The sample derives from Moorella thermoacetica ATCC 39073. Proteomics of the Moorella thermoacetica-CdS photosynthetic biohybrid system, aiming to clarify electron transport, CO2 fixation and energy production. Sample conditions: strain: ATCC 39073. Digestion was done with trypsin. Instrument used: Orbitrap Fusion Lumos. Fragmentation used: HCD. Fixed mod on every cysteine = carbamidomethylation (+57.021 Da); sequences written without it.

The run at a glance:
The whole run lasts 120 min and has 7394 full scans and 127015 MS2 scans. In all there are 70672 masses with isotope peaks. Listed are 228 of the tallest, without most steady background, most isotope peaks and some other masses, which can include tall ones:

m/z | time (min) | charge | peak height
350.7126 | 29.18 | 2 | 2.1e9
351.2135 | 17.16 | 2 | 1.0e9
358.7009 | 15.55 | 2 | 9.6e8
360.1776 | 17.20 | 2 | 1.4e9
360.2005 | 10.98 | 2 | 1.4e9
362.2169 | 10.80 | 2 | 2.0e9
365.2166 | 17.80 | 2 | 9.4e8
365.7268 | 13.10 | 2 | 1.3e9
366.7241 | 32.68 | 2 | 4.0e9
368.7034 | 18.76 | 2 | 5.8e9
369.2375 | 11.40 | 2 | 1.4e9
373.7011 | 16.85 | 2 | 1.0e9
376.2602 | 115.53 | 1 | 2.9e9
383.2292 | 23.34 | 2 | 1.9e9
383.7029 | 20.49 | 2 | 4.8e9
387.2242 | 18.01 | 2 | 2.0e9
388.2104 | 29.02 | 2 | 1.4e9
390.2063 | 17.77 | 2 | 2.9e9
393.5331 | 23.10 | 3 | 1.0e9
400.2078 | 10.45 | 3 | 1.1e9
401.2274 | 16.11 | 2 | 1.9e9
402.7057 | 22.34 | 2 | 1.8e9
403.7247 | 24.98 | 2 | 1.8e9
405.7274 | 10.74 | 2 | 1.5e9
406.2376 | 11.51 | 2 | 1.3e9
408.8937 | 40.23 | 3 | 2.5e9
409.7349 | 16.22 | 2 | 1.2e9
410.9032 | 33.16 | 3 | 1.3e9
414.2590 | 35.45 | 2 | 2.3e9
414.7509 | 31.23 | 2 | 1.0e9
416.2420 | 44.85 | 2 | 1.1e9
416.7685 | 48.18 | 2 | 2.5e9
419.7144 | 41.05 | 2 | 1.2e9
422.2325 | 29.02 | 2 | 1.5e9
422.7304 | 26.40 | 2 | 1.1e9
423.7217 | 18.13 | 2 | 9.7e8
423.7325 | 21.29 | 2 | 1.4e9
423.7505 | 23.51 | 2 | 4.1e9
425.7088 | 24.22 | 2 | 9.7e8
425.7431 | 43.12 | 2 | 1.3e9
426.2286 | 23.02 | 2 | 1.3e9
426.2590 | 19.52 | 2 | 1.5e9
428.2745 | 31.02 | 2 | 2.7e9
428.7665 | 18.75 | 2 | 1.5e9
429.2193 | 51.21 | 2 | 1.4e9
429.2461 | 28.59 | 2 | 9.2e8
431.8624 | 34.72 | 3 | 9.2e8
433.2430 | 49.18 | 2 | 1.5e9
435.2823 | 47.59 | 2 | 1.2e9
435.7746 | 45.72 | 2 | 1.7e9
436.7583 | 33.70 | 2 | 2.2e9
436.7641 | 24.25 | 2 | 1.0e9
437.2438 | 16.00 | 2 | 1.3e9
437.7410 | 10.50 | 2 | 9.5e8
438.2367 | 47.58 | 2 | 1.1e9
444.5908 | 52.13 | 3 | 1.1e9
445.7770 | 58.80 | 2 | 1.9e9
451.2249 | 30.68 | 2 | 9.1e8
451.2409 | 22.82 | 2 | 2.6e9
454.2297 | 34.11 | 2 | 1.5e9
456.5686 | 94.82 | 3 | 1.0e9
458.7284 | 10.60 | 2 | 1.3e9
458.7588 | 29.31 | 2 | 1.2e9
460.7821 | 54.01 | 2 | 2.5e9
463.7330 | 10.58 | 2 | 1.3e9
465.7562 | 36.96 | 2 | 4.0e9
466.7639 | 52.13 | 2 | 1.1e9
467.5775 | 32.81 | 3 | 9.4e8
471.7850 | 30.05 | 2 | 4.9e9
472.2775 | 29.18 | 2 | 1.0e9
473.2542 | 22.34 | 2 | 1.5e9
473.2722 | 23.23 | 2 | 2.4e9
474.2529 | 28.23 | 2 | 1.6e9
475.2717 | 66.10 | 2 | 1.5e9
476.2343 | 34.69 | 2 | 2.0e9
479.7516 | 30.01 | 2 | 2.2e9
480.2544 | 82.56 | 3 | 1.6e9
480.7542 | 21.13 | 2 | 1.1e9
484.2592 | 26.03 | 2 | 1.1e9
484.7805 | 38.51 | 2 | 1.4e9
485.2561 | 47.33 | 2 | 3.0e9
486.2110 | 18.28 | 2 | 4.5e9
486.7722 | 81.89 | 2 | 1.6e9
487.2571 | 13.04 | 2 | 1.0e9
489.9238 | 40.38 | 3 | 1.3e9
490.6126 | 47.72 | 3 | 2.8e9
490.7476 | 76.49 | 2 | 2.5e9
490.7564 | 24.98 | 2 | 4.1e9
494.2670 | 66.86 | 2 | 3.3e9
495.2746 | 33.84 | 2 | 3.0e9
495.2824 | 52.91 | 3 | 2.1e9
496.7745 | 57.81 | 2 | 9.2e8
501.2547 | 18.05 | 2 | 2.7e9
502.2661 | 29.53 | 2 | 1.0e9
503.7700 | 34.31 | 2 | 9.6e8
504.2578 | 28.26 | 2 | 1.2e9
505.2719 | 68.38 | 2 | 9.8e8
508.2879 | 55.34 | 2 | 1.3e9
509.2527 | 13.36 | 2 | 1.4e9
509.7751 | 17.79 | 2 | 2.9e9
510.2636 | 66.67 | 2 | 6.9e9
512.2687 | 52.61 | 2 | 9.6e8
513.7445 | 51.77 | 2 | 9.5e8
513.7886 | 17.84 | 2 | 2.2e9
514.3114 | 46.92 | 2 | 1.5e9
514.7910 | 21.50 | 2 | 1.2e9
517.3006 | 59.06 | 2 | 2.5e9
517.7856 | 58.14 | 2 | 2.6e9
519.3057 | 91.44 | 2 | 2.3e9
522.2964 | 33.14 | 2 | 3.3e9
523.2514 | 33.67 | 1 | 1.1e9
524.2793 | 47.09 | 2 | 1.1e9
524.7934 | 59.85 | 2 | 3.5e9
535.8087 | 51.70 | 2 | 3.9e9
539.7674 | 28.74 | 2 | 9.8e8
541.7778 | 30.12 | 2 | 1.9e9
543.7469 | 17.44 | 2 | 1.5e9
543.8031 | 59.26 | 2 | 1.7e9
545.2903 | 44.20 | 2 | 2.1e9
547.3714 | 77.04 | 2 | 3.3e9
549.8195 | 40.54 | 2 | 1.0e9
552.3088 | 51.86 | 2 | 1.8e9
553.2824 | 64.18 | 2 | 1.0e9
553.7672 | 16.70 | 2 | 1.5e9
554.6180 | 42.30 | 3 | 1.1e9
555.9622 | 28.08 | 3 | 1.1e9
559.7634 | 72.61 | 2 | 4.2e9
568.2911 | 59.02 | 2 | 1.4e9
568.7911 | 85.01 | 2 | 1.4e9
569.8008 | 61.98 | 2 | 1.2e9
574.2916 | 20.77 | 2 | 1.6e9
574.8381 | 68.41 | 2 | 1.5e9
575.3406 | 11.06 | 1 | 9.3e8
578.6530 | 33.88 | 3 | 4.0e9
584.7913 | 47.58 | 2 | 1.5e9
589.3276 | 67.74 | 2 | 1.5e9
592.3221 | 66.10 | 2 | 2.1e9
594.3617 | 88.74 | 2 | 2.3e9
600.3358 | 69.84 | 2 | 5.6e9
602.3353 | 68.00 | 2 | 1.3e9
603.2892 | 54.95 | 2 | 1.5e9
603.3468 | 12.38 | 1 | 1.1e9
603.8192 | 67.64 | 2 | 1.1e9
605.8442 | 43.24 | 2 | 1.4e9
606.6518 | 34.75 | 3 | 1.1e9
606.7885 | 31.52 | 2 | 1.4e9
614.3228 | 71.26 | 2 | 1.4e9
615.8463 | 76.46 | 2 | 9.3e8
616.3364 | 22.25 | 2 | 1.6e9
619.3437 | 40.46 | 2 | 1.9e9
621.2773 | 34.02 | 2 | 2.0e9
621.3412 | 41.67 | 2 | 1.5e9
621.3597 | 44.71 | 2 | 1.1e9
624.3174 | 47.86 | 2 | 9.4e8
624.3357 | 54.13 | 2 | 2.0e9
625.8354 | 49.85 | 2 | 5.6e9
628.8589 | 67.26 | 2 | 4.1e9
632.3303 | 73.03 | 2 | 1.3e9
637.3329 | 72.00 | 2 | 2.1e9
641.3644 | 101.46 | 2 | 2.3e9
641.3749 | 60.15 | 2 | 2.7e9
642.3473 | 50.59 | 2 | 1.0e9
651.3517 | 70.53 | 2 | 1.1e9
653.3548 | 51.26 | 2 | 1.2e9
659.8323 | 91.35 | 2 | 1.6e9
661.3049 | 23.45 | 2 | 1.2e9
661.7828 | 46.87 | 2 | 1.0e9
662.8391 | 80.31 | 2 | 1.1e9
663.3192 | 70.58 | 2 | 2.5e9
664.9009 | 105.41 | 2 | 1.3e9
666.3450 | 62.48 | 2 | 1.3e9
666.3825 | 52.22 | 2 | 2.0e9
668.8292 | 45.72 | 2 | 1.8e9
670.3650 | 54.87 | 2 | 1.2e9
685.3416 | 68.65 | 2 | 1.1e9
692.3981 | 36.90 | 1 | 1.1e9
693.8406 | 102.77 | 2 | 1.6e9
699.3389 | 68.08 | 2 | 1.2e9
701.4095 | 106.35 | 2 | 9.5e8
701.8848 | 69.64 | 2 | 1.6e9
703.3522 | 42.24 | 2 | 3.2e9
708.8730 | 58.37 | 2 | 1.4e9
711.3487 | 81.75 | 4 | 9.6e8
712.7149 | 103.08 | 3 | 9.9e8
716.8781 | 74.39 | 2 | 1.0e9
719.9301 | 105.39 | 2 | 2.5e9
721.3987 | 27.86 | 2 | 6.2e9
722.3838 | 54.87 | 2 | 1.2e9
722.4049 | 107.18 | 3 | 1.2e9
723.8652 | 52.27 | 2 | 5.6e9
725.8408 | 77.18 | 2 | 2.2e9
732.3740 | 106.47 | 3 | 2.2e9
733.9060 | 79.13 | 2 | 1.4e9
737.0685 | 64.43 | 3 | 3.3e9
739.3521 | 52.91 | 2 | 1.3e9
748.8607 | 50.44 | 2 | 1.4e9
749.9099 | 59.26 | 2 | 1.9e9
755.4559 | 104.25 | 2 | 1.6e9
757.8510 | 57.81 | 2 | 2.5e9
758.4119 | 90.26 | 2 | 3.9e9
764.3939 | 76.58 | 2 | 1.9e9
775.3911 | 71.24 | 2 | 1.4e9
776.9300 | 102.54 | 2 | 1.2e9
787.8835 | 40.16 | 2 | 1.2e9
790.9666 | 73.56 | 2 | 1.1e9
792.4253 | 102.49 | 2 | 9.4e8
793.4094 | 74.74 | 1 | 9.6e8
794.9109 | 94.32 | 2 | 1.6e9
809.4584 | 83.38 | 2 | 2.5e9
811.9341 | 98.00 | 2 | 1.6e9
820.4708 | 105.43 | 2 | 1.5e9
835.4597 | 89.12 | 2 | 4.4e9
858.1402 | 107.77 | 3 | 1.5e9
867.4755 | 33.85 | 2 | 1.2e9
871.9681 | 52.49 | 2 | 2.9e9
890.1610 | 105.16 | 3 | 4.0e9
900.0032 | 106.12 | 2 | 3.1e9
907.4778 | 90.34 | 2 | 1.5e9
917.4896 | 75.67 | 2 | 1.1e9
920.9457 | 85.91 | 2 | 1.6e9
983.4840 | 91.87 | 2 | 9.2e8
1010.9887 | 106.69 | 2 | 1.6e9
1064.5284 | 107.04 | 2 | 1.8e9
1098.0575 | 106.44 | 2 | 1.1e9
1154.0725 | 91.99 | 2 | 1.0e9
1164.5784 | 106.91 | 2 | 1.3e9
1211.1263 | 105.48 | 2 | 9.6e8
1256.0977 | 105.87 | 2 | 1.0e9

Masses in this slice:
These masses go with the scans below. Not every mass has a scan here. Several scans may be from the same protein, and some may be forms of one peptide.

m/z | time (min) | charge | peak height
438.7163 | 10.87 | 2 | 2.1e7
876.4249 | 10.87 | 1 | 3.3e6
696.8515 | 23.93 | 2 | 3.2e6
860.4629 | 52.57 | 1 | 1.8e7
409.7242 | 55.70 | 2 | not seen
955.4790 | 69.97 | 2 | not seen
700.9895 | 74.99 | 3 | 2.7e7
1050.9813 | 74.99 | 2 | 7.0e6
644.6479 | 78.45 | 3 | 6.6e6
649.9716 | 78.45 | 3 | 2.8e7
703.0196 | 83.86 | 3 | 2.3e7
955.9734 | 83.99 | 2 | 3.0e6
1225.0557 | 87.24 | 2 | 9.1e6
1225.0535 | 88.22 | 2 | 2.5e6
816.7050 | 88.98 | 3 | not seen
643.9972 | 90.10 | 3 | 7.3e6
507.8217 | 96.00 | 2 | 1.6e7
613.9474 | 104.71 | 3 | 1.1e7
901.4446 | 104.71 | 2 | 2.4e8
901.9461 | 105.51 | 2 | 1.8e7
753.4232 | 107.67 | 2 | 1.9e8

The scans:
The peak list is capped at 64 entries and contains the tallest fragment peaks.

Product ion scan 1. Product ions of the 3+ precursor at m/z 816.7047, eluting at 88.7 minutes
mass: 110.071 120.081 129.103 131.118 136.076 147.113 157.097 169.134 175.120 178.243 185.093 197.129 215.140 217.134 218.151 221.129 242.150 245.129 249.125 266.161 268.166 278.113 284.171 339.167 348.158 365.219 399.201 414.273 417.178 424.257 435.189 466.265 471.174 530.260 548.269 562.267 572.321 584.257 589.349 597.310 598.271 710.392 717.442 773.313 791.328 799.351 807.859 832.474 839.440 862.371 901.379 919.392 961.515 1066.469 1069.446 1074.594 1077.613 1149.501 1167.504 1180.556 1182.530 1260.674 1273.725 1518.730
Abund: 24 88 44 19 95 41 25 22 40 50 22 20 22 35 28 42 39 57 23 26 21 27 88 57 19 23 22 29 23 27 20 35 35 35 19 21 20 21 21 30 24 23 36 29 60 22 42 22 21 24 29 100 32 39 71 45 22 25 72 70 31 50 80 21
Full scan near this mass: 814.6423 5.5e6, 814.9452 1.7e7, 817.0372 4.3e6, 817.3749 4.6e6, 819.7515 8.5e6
Possible sequences:
  SPYSIYNEDLVTFGAGGDYDHK (0.99)
Fragment annotation: 110.071 (imm H), 120.081 (imm F), 129.103 (y1-H2O), 136.076 (imm Y), 147.113 (y1), 157.097 (a2), 185.093 (b2), 221.129 (internal TF-CO), 249.125 (internal TF), 266.161 (y2-H2O), 278.113 (internal YN), 284.171 (y2), 348.158 (b3), 399.201 (y3), 417.178 (b4-H2O), 435.189 (b4), 530.260 (b5-H2O), 548.269 (b5), 562.267 (y4), 584.257 (y11++), 773.313 (y7-H2O), 791.328 (y7), 862.371 (y8), 901.379 (y9-H2O), 919.392 (y9), 1066.469 (y10), 1069.446 (b9), 1149.501 (y11-H2O), 1167.504 (y11), 1182.530 (b10)

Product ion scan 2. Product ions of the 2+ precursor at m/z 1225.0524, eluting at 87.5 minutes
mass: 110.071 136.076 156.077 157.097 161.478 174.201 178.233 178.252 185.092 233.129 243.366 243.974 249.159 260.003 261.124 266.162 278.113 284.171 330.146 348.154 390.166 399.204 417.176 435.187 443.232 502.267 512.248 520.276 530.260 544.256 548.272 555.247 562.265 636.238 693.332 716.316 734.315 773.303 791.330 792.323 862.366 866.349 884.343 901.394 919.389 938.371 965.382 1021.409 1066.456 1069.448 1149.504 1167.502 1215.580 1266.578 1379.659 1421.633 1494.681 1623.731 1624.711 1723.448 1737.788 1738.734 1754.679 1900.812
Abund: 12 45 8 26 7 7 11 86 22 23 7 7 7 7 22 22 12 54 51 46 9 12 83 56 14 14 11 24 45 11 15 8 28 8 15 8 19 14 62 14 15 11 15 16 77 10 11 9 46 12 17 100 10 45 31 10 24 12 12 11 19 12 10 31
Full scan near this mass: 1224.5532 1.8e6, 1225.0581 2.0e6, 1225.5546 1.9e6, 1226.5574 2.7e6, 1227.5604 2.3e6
Possible sequences:
  SPYSIYNEDLVTFGAGGDYDHK picked at isotope +1 (0.99)
Fragment annotation: 110.071 (imm H), 136.076 (imm Y), 157.097 (a2), 185.092 (b2), 233.129 (internal PY-CO), 261.124 (internal PY), 266.162 (y2-H2O), 278.113 (internal YN), 284.171 (y2), 330.146 (b3-H2O), 348.154 (b3), 399.204 (y3), 417.176 (b4-H2O), 435.187 (b4), 520.276 (a5), 530.260 (b5-H2O), 544.256 (y4-H2O), 548.272 (b5), 562.265 (y4), 693.332 (b6-H2O), 734.315 (y6), 791.330 (y7), 862.366 (y8), 901.394 (y9-H2O), 919.389 (y9), 1066.456 (y10), 1069.448 (b9), 1149.504 (y11-H2O), 1167.502 (y11), 1266.578 (y12), 1379.659 (y13), 1494.681 (y14), 1623.731 (y15), 1737.788 (y16), 1900.812 (y17)

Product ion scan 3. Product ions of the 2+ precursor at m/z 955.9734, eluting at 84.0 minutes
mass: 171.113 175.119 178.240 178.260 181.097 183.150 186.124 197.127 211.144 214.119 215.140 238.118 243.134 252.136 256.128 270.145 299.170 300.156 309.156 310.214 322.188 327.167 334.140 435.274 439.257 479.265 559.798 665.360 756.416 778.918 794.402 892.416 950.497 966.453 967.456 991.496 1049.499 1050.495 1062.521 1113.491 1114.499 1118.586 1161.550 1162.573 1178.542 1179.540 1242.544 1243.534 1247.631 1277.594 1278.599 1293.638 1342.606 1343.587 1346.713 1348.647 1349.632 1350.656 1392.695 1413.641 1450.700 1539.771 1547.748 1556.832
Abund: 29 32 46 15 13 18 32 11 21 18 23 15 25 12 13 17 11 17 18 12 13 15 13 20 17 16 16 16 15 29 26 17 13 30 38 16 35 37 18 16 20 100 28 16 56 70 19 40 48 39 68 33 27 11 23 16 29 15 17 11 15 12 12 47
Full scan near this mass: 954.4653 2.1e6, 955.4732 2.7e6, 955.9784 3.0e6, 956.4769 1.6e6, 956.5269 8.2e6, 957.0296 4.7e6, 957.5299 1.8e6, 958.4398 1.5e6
Possible sequences: no confident match

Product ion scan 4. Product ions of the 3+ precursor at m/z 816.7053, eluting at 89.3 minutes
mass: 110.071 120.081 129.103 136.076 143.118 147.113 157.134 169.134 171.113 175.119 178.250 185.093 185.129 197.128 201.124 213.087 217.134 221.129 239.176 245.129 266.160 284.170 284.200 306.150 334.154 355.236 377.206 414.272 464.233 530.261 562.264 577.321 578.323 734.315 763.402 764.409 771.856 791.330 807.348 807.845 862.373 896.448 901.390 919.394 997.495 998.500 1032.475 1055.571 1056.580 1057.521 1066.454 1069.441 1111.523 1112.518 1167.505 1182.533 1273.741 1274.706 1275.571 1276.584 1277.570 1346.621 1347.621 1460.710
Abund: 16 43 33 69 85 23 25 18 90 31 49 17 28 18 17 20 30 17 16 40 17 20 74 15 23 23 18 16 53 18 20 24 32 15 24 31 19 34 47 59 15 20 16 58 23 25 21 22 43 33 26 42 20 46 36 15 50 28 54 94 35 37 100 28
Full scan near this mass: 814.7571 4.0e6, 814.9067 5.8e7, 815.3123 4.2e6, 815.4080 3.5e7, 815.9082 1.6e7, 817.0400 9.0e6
The same precursor as scan 1. The peaks in common include that scan's y1, y2, y4, y7, y8, y9, y10 and y11.
Possible sequences:
  SPYSIYNEDLVTFGAGGDYDHK (0.99)
Fragment annotation: 110.071 (imm H), 120.081 (imm F), 129.103 (y1-H2O), 136.076 (imm Y), 147.113 (y1), 185.093 (b2), 266.160 (y2-H2O), 284.170 (y2), 530.261 (b5-H2O), 562.264 (y4), 734.315 (y6), 791.330 (y7), 862.373 (y8), 901.390 (y9-H2O), 919.394 (y9), 1066.454 (y10), 1069.441 (b9), 1167.505 (y11), 1182.533 (b10)

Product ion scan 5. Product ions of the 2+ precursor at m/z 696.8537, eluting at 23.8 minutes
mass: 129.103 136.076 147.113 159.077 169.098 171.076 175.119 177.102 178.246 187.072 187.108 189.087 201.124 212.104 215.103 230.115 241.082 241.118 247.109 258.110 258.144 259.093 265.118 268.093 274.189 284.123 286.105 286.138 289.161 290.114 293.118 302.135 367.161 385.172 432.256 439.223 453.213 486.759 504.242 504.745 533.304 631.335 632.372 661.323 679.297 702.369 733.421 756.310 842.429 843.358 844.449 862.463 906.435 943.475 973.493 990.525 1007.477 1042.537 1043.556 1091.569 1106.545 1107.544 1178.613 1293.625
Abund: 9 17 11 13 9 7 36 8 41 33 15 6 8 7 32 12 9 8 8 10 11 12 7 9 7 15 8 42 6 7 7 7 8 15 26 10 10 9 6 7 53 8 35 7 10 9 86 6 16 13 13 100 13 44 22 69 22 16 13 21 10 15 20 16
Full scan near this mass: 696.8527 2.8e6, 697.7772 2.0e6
Possible sequences:
  VDSTQETVTGTVR (0.99)
Fragment annotation: 159.077 (internal TG), 171.076 (internal ST-H2O), 175.119 (y1), 187.108 (a2), 189.087 (internal ST), 201.124 (internal TV), 212.104 (internal TQ-H2O), 215.103 (b2), 230.115 (internal TQ), 258.110 (internal QE), 258.144 (internal VTG), 274.189 (y2), 284.123 (b3-H2O), 302.135 (b3), 385.172 (b4-H2O), 432.256 (y4), 486.759 (y9-H2O++), 533.304 (y5), 632.372 (y6), 733.421 (y7), 844.449 (y8-H2O), 862.463 (y8), 973.493 (y9-NH3), 990.525 (y9), 1091.569 (y10), 1178.613 (y11), 1293.625 (y12)

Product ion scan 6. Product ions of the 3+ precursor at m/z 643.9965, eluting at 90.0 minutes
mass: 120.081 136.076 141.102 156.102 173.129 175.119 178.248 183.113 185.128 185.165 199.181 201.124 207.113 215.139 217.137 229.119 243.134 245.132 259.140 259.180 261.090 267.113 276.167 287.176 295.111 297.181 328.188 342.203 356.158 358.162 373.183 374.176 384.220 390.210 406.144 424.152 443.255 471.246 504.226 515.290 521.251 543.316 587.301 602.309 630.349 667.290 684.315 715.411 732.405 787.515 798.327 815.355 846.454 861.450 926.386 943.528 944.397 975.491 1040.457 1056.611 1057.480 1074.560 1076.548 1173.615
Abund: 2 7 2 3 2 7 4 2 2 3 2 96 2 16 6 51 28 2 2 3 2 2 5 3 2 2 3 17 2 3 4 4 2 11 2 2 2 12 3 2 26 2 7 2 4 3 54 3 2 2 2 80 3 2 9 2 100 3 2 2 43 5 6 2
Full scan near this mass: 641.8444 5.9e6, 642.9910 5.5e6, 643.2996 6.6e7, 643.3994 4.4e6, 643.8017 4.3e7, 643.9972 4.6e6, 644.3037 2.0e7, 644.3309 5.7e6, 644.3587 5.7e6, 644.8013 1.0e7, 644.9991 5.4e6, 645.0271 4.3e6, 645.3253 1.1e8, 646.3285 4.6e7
Possible sequences:
  YAELVYDGNWFSPLKK (0.55)
Fragment annotation: 120.081 (imm F), 136.076 (imm Y), 207.113 (a2), 587.301 (y10-H2O++), 1173.615 (y10-H2O)
Likely also present: DIIEMYMNTR, 2+, precursor 643.30. Ions: 175.119 (y1), 229.119 (b2), 276.167 (y2), 342.203 (b3), 390.210 (y3), 471.246 (b4), 521.251 (y4), 684.315 (y5), 815.355 (y6), 944.397 (y7), 1057.480 (y8)

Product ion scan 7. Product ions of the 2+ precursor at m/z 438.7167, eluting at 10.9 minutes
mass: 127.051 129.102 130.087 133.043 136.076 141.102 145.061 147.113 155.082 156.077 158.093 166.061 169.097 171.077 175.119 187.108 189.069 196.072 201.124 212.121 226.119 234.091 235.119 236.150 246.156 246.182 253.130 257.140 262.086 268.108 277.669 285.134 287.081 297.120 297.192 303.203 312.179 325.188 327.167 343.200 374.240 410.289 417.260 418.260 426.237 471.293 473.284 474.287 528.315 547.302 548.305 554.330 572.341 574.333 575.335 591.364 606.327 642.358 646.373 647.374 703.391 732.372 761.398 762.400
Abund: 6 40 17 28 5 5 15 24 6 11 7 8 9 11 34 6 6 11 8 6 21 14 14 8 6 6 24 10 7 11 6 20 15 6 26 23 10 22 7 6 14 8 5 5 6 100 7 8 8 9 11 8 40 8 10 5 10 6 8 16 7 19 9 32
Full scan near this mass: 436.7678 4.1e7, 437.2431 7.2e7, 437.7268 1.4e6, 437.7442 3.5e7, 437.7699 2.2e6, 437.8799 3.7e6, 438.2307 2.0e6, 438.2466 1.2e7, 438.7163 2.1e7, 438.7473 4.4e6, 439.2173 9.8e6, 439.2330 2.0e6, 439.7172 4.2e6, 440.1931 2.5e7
Possible sequences:
  GSCTPAGVK (0.99)
Fragment annotation: 127.051 (b2-H2O), 129.102 (y1-H2O), 130.087 (y1-NH3), 133.043 (imm C(cam)), 145.061 (b2), 147.113 (y1), 226.119 (internal PAG), 236.150 (y5++), 246.182 (y2), 277.669 (y6-H2O++), 287.081 (b3-H2O), 303.203 (y3), 325.188 (internal PAGV), 327.167 (internal TPAG), 374.240 (y4), 471.293 (y5), 554.330 (y6-H2O), 572.341 (y6), 732.372 (y7)

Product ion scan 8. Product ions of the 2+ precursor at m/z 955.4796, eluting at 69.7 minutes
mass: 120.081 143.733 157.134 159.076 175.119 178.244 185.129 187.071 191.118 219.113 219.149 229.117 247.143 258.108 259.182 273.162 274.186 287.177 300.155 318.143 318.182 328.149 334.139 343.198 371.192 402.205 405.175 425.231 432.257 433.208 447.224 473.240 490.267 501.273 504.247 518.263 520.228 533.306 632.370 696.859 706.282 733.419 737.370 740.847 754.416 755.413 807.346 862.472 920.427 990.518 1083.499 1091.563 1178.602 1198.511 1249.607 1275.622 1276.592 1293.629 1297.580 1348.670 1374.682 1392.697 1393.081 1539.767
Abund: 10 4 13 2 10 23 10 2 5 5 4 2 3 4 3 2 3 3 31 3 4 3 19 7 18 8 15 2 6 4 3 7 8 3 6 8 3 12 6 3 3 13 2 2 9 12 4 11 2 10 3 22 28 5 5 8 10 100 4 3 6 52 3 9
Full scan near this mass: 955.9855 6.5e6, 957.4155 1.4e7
Relative to scan 5, this peptide measures about 517.25 Da heavier. The peaks in common include that scan's y5, y6, y7, y8, y9, y10, y11 and y12.
Possible sequences:
  ALDAFVDSTQETVTGTVR (0.99)
Fragment annotation: 120.081 (imm F), 157.134 (a2), 159.076 (internal TG), 175.119 (y1), 185.129 (b2), 187.071 (internal DA), 191.118 (internal AF-CO), 219.113 (internal AF), 219.149 (internal FV-CO), 229.117 (internal LD), 247.143 (internal FV), 258.108 (internal QE), 274.186 (y2), 300.155 (b3), 318.182 (internal AFV), 334.139 (internal DAF), 343.198 (a4), 371.192 (b4), 432.257 (y4), 433.208 (internal DAFV), 447.224 (internal LDAF), 490.267 (a5), 518.263 (b5), 533.306 (y5), 632.370 (y6), 696.859 (y13++), 733.419 (y7), 862.472 (y8), 920.427 (b9), 990.518 (y9), 1091.563 (y10), 1178.602 (y11), 1275.622 (y12-H2O), 1276.592 (y12-NH3), 1293.629 (y12), 1374.682 (y13-H2O), 1392.697 (y13), 1539.767 (y14)

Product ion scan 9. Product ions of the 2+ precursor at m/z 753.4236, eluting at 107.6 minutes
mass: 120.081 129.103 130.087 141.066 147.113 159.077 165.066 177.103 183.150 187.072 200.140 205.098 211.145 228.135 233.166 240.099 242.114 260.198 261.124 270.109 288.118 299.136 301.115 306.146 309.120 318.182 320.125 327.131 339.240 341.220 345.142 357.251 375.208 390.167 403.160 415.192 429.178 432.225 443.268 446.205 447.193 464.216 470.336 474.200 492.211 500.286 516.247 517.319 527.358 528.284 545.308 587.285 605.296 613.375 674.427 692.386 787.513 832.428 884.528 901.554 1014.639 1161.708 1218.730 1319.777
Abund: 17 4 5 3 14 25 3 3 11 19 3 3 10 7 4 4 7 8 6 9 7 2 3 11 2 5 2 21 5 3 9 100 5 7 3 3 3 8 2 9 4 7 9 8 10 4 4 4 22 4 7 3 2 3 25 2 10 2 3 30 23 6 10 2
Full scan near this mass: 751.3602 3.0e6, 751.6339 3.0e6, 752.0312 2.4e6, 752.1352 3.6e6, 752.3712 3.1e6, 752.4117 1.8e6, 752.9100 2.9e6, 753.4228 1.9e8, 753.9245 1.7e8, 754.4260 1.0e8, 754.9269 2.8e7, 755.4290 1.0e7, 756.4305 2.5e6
Possible sequences:
  DATGFINLFGLPLK (0.99)
Fragment annotation: 120.081 (imm F), 129.103 (y1-H2O), 130.087 (y1-NH3), 147.113 (y1), 159.077 (a2), 177.103 (internal GF-CO), 183.150 (internal LP-CO), 187.072 (b2), 200.140 (internal IN-CO), 205.098 (internal GF), 211.145 (internal LP), 228.135 (internal IN), 260.198 (y2), 270.109 (b3-H2O), 288.118 (b3), 306.146 (internal TGF), 318.182 (internal GFI), 327.131 (b4-H2O), 339.240 (y3-H2O), 341.220 (internal INL), 345.142 (b4), 357.251 (y3), 432.225 (internal GFIN), 464.216 (a5), 470.336 (y4), 474.200 (b5-H2O), 492.211 (b5), 527.358 (y5), 587.285 (b6-H2O), 605.296 (b6), 674.427 (y6), 787.513 (y7), 832.428 (b8), 884.528 (y8-NH3), 901.554 (y8), 1014.639 (y9), 1161.708 (y10), 1218.730 (y11), 1319.777 (y12)

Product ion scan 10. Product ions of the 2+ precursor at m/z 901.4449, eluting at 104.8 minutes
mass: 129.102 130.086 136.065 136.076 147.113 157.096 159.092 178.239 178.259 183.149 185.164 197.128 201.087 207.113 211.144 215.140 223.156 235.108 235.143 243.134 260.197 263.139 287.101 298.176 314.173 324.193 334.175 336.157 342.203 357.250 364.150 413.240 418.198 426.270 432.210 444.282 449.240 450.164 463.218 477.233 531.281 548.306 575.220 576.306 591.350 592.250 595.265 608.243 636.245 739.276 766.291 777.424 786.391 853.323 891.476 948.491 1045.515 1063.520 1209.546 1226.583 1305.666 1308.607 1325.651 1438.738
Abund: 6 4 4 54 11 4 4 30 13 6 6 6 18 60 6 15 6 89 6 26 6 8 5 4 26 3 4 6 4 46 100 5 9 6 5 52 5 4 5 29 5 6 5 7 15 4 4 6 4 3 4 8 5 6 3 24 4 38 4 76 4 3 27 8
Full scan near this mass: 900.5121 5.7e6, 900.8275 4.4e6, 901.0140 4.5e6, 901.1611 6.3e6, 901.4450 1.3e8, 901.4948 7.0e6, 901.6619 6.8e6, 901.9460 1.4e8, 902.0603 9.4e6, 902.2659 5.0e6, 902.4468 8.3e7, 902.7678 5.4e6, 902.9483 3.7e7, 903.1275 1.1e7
Possible sequences:
  YAELVYDGNWFSPLK (0.99)
Fragment annotation: 129.102 (y1-H2O), 130.086 (y1-NH3), 136.076 (imm Y), 147.113 (y1), 159.092 (imm W), 183.149 (internal PL-CO), 201.087 (internal AE), 207.113 (a2), 211.144 (internal PL), 215.140 (internal EL-CO), 235.108 (b2), 235.143 (internal VY-CO), 243.134 (internal EL), 260.197 (y2), 263.139 (internal VY), 287.101 (internal DGN), 298.176 (internal SPL), 314.173 (internal AEL), 324.193 (internal ELV-H2O), 336.157 (a3), 342.203 (internal ELV), 357.250 (y3), 364.150 (b3), 413.240 (internal AELV), 426.270 (y4-H2O), 444.282 (y4), 449.240 (a4), 450.164 (internal YDGN), 477.233 (b4), 548.306 (a5), 576.306 (b5), 591.350 (y5), 777.424 (y6), 891.476 (y7), 948.491 (y8), 1045.515 (y9-H2O), 1063.520 (y9), 1226.583 (y10), 1325.651 (y11), 1438.738 (y12)

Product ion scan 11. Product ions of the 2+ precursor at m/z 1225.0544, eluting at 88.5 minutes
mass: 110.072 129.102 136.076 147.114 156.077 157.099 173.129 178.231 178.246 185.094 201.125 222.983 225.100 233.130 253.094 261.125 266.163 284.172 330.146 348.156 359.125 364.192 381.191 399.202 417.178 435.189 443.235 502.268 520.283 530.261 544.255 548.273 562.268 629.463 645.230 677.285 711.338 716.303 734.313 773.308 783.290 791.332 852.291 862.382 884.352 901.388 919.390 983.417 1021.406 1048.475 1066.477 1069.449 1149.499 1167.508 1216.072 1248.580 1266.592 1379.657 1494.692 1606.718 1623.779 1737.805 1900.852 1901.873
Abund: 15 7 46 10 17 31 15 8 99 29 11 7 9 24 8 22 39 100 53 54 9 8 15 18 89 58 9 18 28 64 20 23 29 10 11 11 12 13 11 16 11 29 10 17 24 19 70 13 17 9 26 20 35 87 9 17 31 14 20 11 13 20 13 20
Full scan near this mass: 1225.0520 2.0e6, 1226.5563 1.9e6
Possible sequences:
  SPYSIYNEDLVTFGAGGDYDHK picked at isotope +1 (0.99)
Fragment annotation: 110.072 (imm H), 129.102 (y1-H2O), 136.076 (imm Y), 147.114 (y1), 157.099 (a2), 173.129 (internal SI-CO), 185.094 (b2), 201.125 (internal SI), 225.100 (internal DH-CO), 233.130 (internal PY-CO), 253.094 (internal DH), 261.125 (internal PY), 266.163 (y2-H2O), 284.172 (y2), 330.146 (b3-H2O), 348.156 (b3), 381.191 (y3-H2O), 399.202 (y3), 417.178 (b4-H2O), 435.189 (b4), 530.261 (b5-H2O), 544.255 (y4-H2O), 548.273 (b5), 562.268 (y4), 677.285 (y5), 711.338 (b6), 716.303 (y6-H2O), 734.313 (y6), 773.308 (y7-H2O), 791.332 (y7), 862.382 (y8), 901.388 (y9-H2O), 919.390 (y9), 1066.477 (y10), 1069.449 (b9), 1149.499 (y11-H2O), 1167.508 (y11), 1248.580 (y12-H2O), 1266.592 (y12), 1379.657 (y13), 1494.692 (y14), 1606.718 (y15-NH3), 1737.805 (y16), 1900.852 (y17)

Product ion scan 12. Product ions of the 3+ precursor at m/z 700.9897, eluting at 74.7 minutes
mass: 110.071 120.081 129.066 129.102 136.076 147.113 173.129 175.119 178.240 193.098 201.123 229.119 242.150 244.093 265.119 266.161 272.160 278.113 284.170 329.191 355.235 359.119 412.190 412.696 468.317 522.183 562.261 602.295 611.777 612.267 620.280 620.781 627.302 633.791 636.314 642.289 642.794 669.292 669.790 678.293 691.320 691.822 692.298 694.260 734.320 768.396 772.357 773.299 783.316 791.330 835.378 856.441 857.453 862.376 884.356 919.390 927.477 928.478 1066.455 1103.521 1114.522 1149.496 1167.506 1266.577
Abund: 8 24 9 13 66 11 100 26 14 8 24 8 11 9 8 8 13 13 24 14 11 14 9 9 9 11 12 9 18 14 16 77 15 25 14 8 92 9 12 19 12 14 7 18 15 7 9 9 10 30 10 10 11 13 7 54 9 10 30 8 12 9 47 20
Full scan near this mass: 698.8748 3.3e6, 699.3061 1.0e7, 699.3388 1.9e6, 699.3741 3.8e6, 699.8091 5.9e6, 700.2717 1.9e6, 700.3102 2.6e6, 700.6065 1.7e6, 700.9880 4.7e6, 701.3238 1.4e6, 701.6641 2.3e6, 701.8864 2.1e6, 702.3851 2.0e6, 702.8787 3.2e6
Compared with scan 1, the neutral mass is about 347.14 Da lighter. Shared peaks include that scan's y1, y2, y4, y7, y8, y9, y10 and y11. Moved by the same mass: that scan's b5 to 201.123 (b2 here), b10 to 835.378 (b7 here).
Possible sequences:
  SIYNEDLVTFGAGGDYDHK (0.99)
Fragment annotation: 110.071 (imm H), 120.081 (imm F), 129.066 (internal GA), 129.102 (y1-H2O), 136.076 (imm Y), 147.113 (y1), 173.129 (a2), 201.123 (b2), 229.119 (internal DL), 244.093 (internal NE), 266.161 (y2-H2O), 278.113 (internal YN), 284.170 (y2), 359.119 (internal NED), 522.183 (internal YNED), 562.261 (y4), 633.791 (y12++), 791.330 (y7), 835.378 (b7), 862.376 (y8), 919.390 (y9), 1066.455 (y10), 1149.496 (y11-H2O), 1167.506 (y11), 1266.577 (y12)

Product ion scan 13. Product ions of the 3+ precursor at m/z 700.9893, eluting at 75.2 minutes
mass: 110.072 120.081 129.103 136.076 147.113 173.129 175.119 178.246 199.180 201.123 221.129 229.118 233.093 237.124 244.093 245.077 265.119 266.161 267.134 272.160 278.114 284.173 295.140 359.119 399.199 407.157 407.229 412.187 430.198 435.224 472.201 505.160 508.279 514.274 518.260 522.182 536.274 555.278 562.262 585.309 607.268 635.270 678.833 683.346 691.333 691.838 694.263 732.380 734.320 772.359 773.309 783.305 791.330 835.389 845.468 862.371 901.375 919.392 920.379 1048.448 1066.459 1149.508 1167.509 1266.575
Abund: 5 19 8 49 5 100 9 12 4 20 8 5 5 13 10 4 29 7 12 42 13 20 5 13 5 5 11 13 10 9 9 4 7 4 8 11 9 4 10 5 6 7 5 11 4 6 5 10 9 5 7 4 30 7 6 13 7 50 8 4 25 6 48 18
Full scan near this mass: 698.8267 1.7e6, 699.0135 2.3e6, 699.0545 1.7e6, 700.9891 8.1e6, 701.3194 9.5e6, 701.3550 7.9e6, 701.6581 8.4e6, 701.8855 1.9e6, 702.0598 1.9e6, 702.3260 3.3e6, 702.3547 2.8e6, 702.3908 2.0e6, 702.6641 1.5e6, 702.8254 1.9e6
Same precursor as scan 12. Shared peaks include that scan's y2, y4, y7, y8, y9, y10, y11 and y12.
Possible sequences:
  SIYNEDLVTFGAGGDYDHK (0.99)
Fragment annotation: 110.072 (imm H), 120.081 (imm F), 129.103 (y1-H2O), 136.076 (imm Y), 147.113 (y1), 173.129 (a2), 201.123 (b2), 229.118 (internal DL), 244.093 (internal NE), 245.077 (internal ED), 266.161 (y2-H2O), 278.114 (internal YN), 284.173 (y2), 359.119 (internal NED), 399.199 (y3), 407.157 (internal YNE), 472.201 (internal NEDL), 522.182 (internal YNED), 562.262 (y4), 607.268 (b5), 791.330 (y7), 835.389 (b7), 862.371 (y8), 901.375 (y9-H2O), 919.392 (y9), 1048.448 (y10-H2O), 1066.459 (y10), 1167.509 (y11), 1266.575 (y12)

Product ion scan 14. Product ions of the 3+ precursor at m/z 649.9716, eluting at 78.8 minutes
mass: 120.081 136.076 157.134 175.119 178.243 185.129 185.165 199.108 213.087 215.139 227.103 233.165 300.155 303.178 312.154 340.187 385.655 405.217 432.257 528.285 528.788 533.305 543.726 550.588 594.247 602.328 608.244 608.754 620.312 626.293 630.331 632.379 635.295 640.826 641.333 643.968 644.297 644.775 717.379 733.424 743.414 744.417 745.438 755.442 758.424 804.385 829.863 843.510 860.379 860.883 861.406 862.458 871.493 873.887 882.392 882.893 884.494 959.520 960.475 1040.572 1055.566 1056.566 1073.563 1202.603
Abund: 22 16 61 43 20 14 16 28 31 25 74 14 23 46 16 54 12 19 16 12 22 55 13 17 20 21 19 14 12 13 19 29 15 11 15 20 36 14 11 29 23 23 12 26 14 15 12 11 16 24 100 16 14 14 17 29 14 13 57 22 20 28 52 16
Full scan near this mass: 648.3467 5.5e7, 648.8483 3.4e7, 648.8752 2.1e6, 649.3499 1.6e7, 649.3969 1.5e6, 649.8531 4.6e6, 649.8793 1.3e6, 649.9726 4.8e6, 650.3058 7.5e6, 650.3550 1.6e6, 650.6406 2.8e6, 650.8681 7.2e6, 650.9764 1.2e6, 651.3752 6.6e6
Possible sequences:
  ALDAFVDSTQETVTGTVR with a calcium ion in place of two protons (+37.947 Da); the site is not settled (0.40)
Fragment annotation: 120.081 (imm F), 157.134 (a2), 175.119 (y1), 185.129 (b2), 300.155 (b3), 432.257 (y4), 533.305 (y5), 626.293 (y17+++), 632.379 (y6), 643.968 (prec-H2O+++), 644.297 (prec-NH3+++), 733.424 (y7), 862.458 (y8), 873.887 (y16-NH3++), 882.392 (y16++), 882.893 (y16++ M+1), 1073.563 (y10-H2O)

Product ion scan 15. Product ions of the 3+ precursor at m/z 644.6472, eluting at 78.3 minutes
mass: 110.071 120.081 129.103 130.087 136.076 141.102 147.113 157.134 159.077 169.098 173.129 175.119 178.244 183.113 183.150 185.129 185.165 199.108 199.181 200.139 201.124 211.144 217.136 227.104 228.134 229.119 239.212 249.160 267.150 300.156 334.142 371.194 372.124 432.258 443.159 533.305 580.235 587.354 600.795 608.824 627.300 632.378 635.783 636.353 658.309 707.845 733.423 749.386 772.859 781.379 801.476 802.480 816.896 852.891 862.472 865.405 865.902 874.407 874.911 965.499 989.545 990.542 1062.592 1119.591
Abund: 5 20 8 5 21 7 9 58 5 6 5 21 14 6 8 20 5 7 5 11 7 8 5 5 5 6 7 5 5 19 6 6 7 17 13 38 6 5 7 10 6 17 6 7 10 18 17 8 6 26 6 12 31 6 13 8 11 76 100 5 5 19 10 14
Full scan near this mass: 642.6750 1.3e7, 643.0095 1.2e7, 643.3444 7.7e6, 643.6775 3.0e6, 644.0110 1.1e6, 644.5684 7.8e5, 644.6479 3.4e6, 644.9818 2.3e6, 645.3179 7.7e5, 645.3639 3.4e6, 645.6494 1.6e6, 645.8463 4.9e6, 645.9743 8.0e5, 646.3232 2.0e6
Against scan 8, the neutral mass is about 21.98 Da heavier. Recurring here: scan 8's b3, b4, y1, y4, y5, y6, y7 and y8. Moved by the same mass, divided by the ion's charge: that scan's y13++ to 707.845.
Possible sequences:
  ALDAFVDSTQETVTGTVR, carrying a sodium ion in place of a proton (+21.982 Da) at an undetermined site (0.90)
Fragment annotation: 120.081 (imm F), 157.134 (a2), 159.077 (internal TG), 173.129 (internal TV-CO), 175.119 (y1), 183.113 (internal TV-H2O), 185.129 (b2), 201.124 (internal TV), 229.119 (internal LD), 300.156 (b3), 334.142 (internal DAF), 371.194 (b4), 432.258 (y4), 533.305 (y5), 632.378 (y6), 658.309 (y12++), 707.845 (y13++), 733.423 (y7), 772.859 (y14-NH3++), 781.379 (y14++), 816.896 (y15++), 862.472 (y8), 865.405 (y16-H2O++), 865.902 (y16-NH3++), 874.407 (y16++), 874.911 (y16++ M+1)

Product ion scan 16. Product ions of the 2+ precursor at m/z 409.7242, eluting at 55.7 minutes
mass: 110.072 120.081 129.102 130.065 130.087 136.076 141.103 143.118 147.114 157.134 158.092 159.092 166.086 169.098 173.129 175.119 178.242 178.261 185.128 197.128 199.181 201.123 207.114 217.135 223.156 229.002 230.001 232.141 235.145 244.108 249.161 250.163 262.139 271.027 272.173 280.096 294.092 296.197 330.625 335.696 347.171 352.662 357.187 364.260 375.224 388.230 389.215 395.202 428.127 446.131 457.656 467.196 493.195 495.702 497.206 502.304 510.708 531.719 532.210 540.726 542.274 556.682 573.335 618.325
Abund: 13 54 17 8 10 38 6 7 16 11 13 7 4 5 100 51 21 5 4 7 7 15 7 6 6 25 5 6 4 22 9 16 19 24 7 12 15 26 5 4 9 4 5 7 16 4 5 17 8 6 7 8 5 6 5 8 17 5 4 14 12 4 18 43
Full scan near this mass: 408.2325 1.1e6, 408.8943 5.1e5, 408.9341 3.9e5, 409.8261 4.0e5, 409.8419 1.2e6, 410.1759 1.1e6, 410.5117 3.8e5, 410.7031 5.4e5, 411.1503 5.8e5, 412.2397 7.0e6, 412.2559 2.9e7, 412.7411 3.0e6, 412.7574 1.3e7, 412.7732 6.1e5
Possible sequences:
  SLGWLDK (0.40)
Fragment annotation: 129.102 (y1-H2O), 130.087 (y1-NH3), 147.114 (y1), 159.092 (imm W), 173.129 (a2), 201.123 (b2), 262.139 (y2), 375.224 (y3), 618.325 (y5)

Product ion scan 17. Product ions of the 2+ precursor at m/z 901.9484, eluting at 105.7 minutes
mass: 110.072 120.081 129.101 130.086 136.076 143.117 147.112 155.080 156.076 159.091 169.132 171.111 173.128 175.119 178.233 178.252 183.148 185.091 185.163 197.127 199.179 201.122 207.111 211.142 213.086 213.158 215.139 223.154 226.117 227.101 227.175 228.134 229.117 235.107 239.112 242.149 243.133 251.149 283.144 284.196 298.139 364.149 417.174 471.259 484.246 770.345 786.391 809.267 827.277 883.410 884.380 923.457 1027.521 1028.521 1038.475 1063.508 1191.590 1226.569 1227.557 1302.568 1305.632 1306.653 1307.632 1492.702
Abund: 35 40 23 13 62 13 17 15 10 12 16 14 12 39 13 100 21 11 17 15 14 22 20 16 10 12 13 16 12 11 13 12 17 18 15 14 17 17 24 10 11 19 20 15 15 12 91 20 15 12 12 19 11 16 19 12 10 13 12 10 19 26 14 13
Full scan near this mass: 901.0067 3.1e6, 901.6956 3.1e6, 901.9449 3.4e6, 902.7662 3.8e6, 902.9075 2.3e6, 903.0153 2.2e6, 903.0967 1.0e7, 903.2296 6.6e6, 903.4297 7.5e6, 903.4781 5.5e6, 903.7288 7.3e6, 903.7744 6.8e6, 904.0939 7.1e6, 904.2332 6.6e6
Possible sequences:
  YAELVYDGNWFSPLK picked at isotope +1 (0.65)
Fragment annotation: 120.081 (imm F), 129.101 (y1-H2O), 130.086 (y1-NH3), 136.076 (imm Y), 147.112 (y1), 159.091 (imm W), 207.111 (a2), 235.107 (b2), 364.149 (b3), 1063.508 (y9), 1226.569 (y10), 1307.632 (y11-H2O)

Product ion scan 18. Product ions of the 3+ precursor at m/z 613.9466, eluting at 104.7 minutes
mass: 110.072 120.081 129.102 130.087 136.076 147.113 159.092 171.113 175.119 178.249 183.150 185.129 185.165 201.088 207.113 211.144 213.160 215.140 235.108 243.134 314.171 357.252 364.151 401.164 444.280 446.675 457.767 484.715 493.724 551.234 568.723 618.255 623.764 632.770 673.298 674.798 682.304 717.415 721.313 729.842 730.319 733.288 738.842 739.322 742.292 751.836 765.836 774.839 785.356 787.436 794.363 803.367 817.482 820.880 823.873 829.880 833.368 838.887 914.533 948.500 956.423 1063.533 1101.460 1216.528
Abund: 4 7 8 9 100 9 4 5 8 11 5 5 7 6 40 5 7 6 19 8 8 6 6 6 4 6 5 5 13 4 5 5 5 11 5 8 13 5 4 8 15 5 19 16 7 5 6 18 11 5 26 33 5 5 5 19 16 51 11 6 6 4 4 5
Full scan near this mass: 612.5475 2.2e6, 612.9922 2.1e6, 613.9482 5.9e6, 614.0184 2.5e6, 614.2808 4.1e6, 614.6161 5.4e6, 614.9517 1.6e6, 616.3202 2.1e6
Against scan 10, this peptide measures about 37.94 Da heavier. Shared peaks include that scan's b2, b3, y1, y3, y4 and y8. Moved by the same mass: that scan's y9 to 1101.460.
Possible sequences:
  YAELVYDGNWFSPLK + a calcium ion in place of two protons (+37.947 Da) (site open) (0.90)
Fragment annotation: 120.081 (imm F), 129.102 (y1-H2O), 130.087 (y1-NH3), 136.076 (imm Y), 147.113 (y1), 159.092 (imm W), 183.150 (internal PL-CO), 185.165 (internal LV-CO), 201.088 (internal AE), 207.113 (a2), 211.144 (internal PL), 213.160 (internal LV), 215.140 (internal EL-CO), 235.108 (b2), 243.134 (internal EL), 314.171 (internal AEL), 357.252 (y3), 364.151 (b3), 444.280 (y4), 551.234 (y9++), 623.764 (y10-H2O++), 632.770 (y10++), 673.298 (y11-H2O++), 682.304 (y11++), 729.842 (y12-H2O++), 738.842 (y12++), 794.363 (y13-H2O++), 803.367 (y13++), 829.880 (y14-H2O++), 838.887 (y14++), 948.500 (y8), 1101.460 (y9)

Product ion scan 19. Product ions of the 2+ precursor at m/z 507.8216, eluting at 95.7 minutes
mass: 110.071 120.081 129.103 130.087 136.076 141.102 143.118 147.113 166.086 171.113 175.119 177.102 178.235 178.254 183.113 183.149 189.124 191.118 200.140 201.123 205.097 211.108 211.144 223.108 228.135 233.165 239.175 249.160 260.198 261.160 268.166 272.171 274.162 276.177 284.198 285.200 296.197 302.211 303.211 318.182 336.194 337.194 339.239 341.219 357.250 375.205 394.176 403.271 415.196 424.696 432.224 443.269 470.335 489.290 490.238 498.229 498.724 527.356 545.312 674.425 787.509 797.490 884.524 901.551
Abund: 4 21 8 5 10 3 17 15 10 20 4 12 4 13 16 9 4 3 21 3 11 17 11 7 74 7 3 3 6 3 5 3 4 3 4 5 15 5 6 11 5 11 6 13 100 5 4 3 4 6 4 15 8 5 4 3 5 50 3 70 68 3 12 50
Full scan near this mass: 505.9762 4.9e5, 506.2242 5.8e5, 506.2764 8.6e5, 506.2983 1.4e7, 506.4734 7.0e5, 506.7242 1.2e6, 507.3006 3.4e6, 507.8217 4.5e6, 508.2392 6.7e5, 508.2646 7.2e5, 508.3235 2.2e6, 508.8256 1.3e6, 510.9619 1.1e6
Against scan 9, the neutral mass is about 491.20 Da lighter. Shared peaks include that scan's y1, y2, y3, y4, y5, y6, y7 and y8. Moved by the same mass: scan 9's b8 to 341.219 (b3 here).
Possible sequences:
  INLFGLPLK (0.99)
Fragment annotation: 120.081 (imm F), 129.103 (y1-H2O), 130.087 (y1-NH3), 143.118 (internal GL-CO), 147.113 (y1), 171.113 (internal GL), 177.102 (internal FG-CO), 183.149 (internal LP-CO), 200.140 (a2), 205.097 (internal FG), 211.108 (b2-NH3), 211.144 (internal LP), 228.135 (b2), 233.165 (internal LF-CO), 260.198 (y2), 261.160 (internal LF), 268.166 (internal GLP), 318.182 (internal LFG), 339.239 (y3-H2O), 341.219 (b3), 357.250 (y3), 375.205 (internal NLF), 432.224 (internal NLFG), 470.335 (y4), 527.356 (y5), 545.312 (b5), 674.425 (y6), 787.509 (y7), 884.524 (y8-NH3), 901.551 (y8)

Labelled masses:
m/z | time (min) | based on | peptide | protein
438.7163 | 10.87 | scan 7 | GSCTPAGVK | argG
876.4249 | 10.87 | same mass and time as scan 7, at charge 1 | GSCTPAGVK | argG
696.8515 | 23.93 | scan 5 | VDSTQETVTGTVR | argG
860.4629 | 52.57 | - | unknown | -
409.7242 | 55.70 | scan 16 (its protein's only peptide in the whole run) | SLGWLDK (only a guess) | Major facilitator superfamily MFS_1 (Q2RL82), if the peptide is right (rests on one peptide)
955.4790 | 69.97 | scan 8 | ALDAFVDSTQETVTGTVR | argG
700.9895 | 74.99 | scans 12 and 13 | SIYNEDLVTFGAGGDYDHK | argG
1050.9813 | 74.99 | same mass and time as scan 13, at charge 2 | SIYNEDLVTFGAGGDYDHK | argG
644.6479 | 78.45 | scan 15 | ALDAFVDSTQETVTGTVR with a sodium ion in place of a proton (+21.982 Da) (unlocalised) | argG
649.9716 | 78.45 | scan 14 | ALDAFVDSTQETVTGTVR, carrying a calcium ion in place of two protons (+37.947 Da) at an undetermined site (only a guess) | argG, if the peptide is right
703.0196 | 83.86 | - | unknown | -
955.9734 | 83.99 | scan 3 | unknown | -
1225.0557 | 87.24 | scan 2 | SPYSIYNEDLVTFGAGGDYDHK picked at isotope +1 | argG
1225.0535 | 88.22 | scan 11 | SPYSIYNEDLVTFGAGGDYDHK picked at isotope +1 | argG
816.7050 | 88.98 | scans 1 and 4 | SPYSIYNEDLVTFGAGGDYDHK | argG
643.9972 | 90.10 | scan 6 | YAELVYDGNWFSPLKK (uncertain) | argG, if the peptide is right
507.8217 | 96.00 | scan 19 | INLFGLPLK | argG
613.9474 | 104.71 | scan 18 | YAELVYDGNWFSPLK with a calcium ion in place of two protons (+37.947 Da) (unlocalised) | argG
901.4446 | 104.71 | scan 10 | YAELVYDGNWFSPLK | argG
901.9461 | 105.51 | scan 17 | YAELVYDGNWFSPLK picked at isotope +1 (uncertain) | argG, if the peptide is right
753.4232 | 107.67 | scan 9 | DATGFINLFGLPLK | argG

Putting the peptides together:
- Scans 1, 2, 4, 5, 7, 8, 9, 10, 11, 12, 13, 15, 18 and 19: 8 peptides of Argininosuccinate synthase (argG, Q2RG67). These scans cover residues 313-327, 329-346 and 352-396 of its 408 residues. Scans 6, 14 and 17 may belong here too.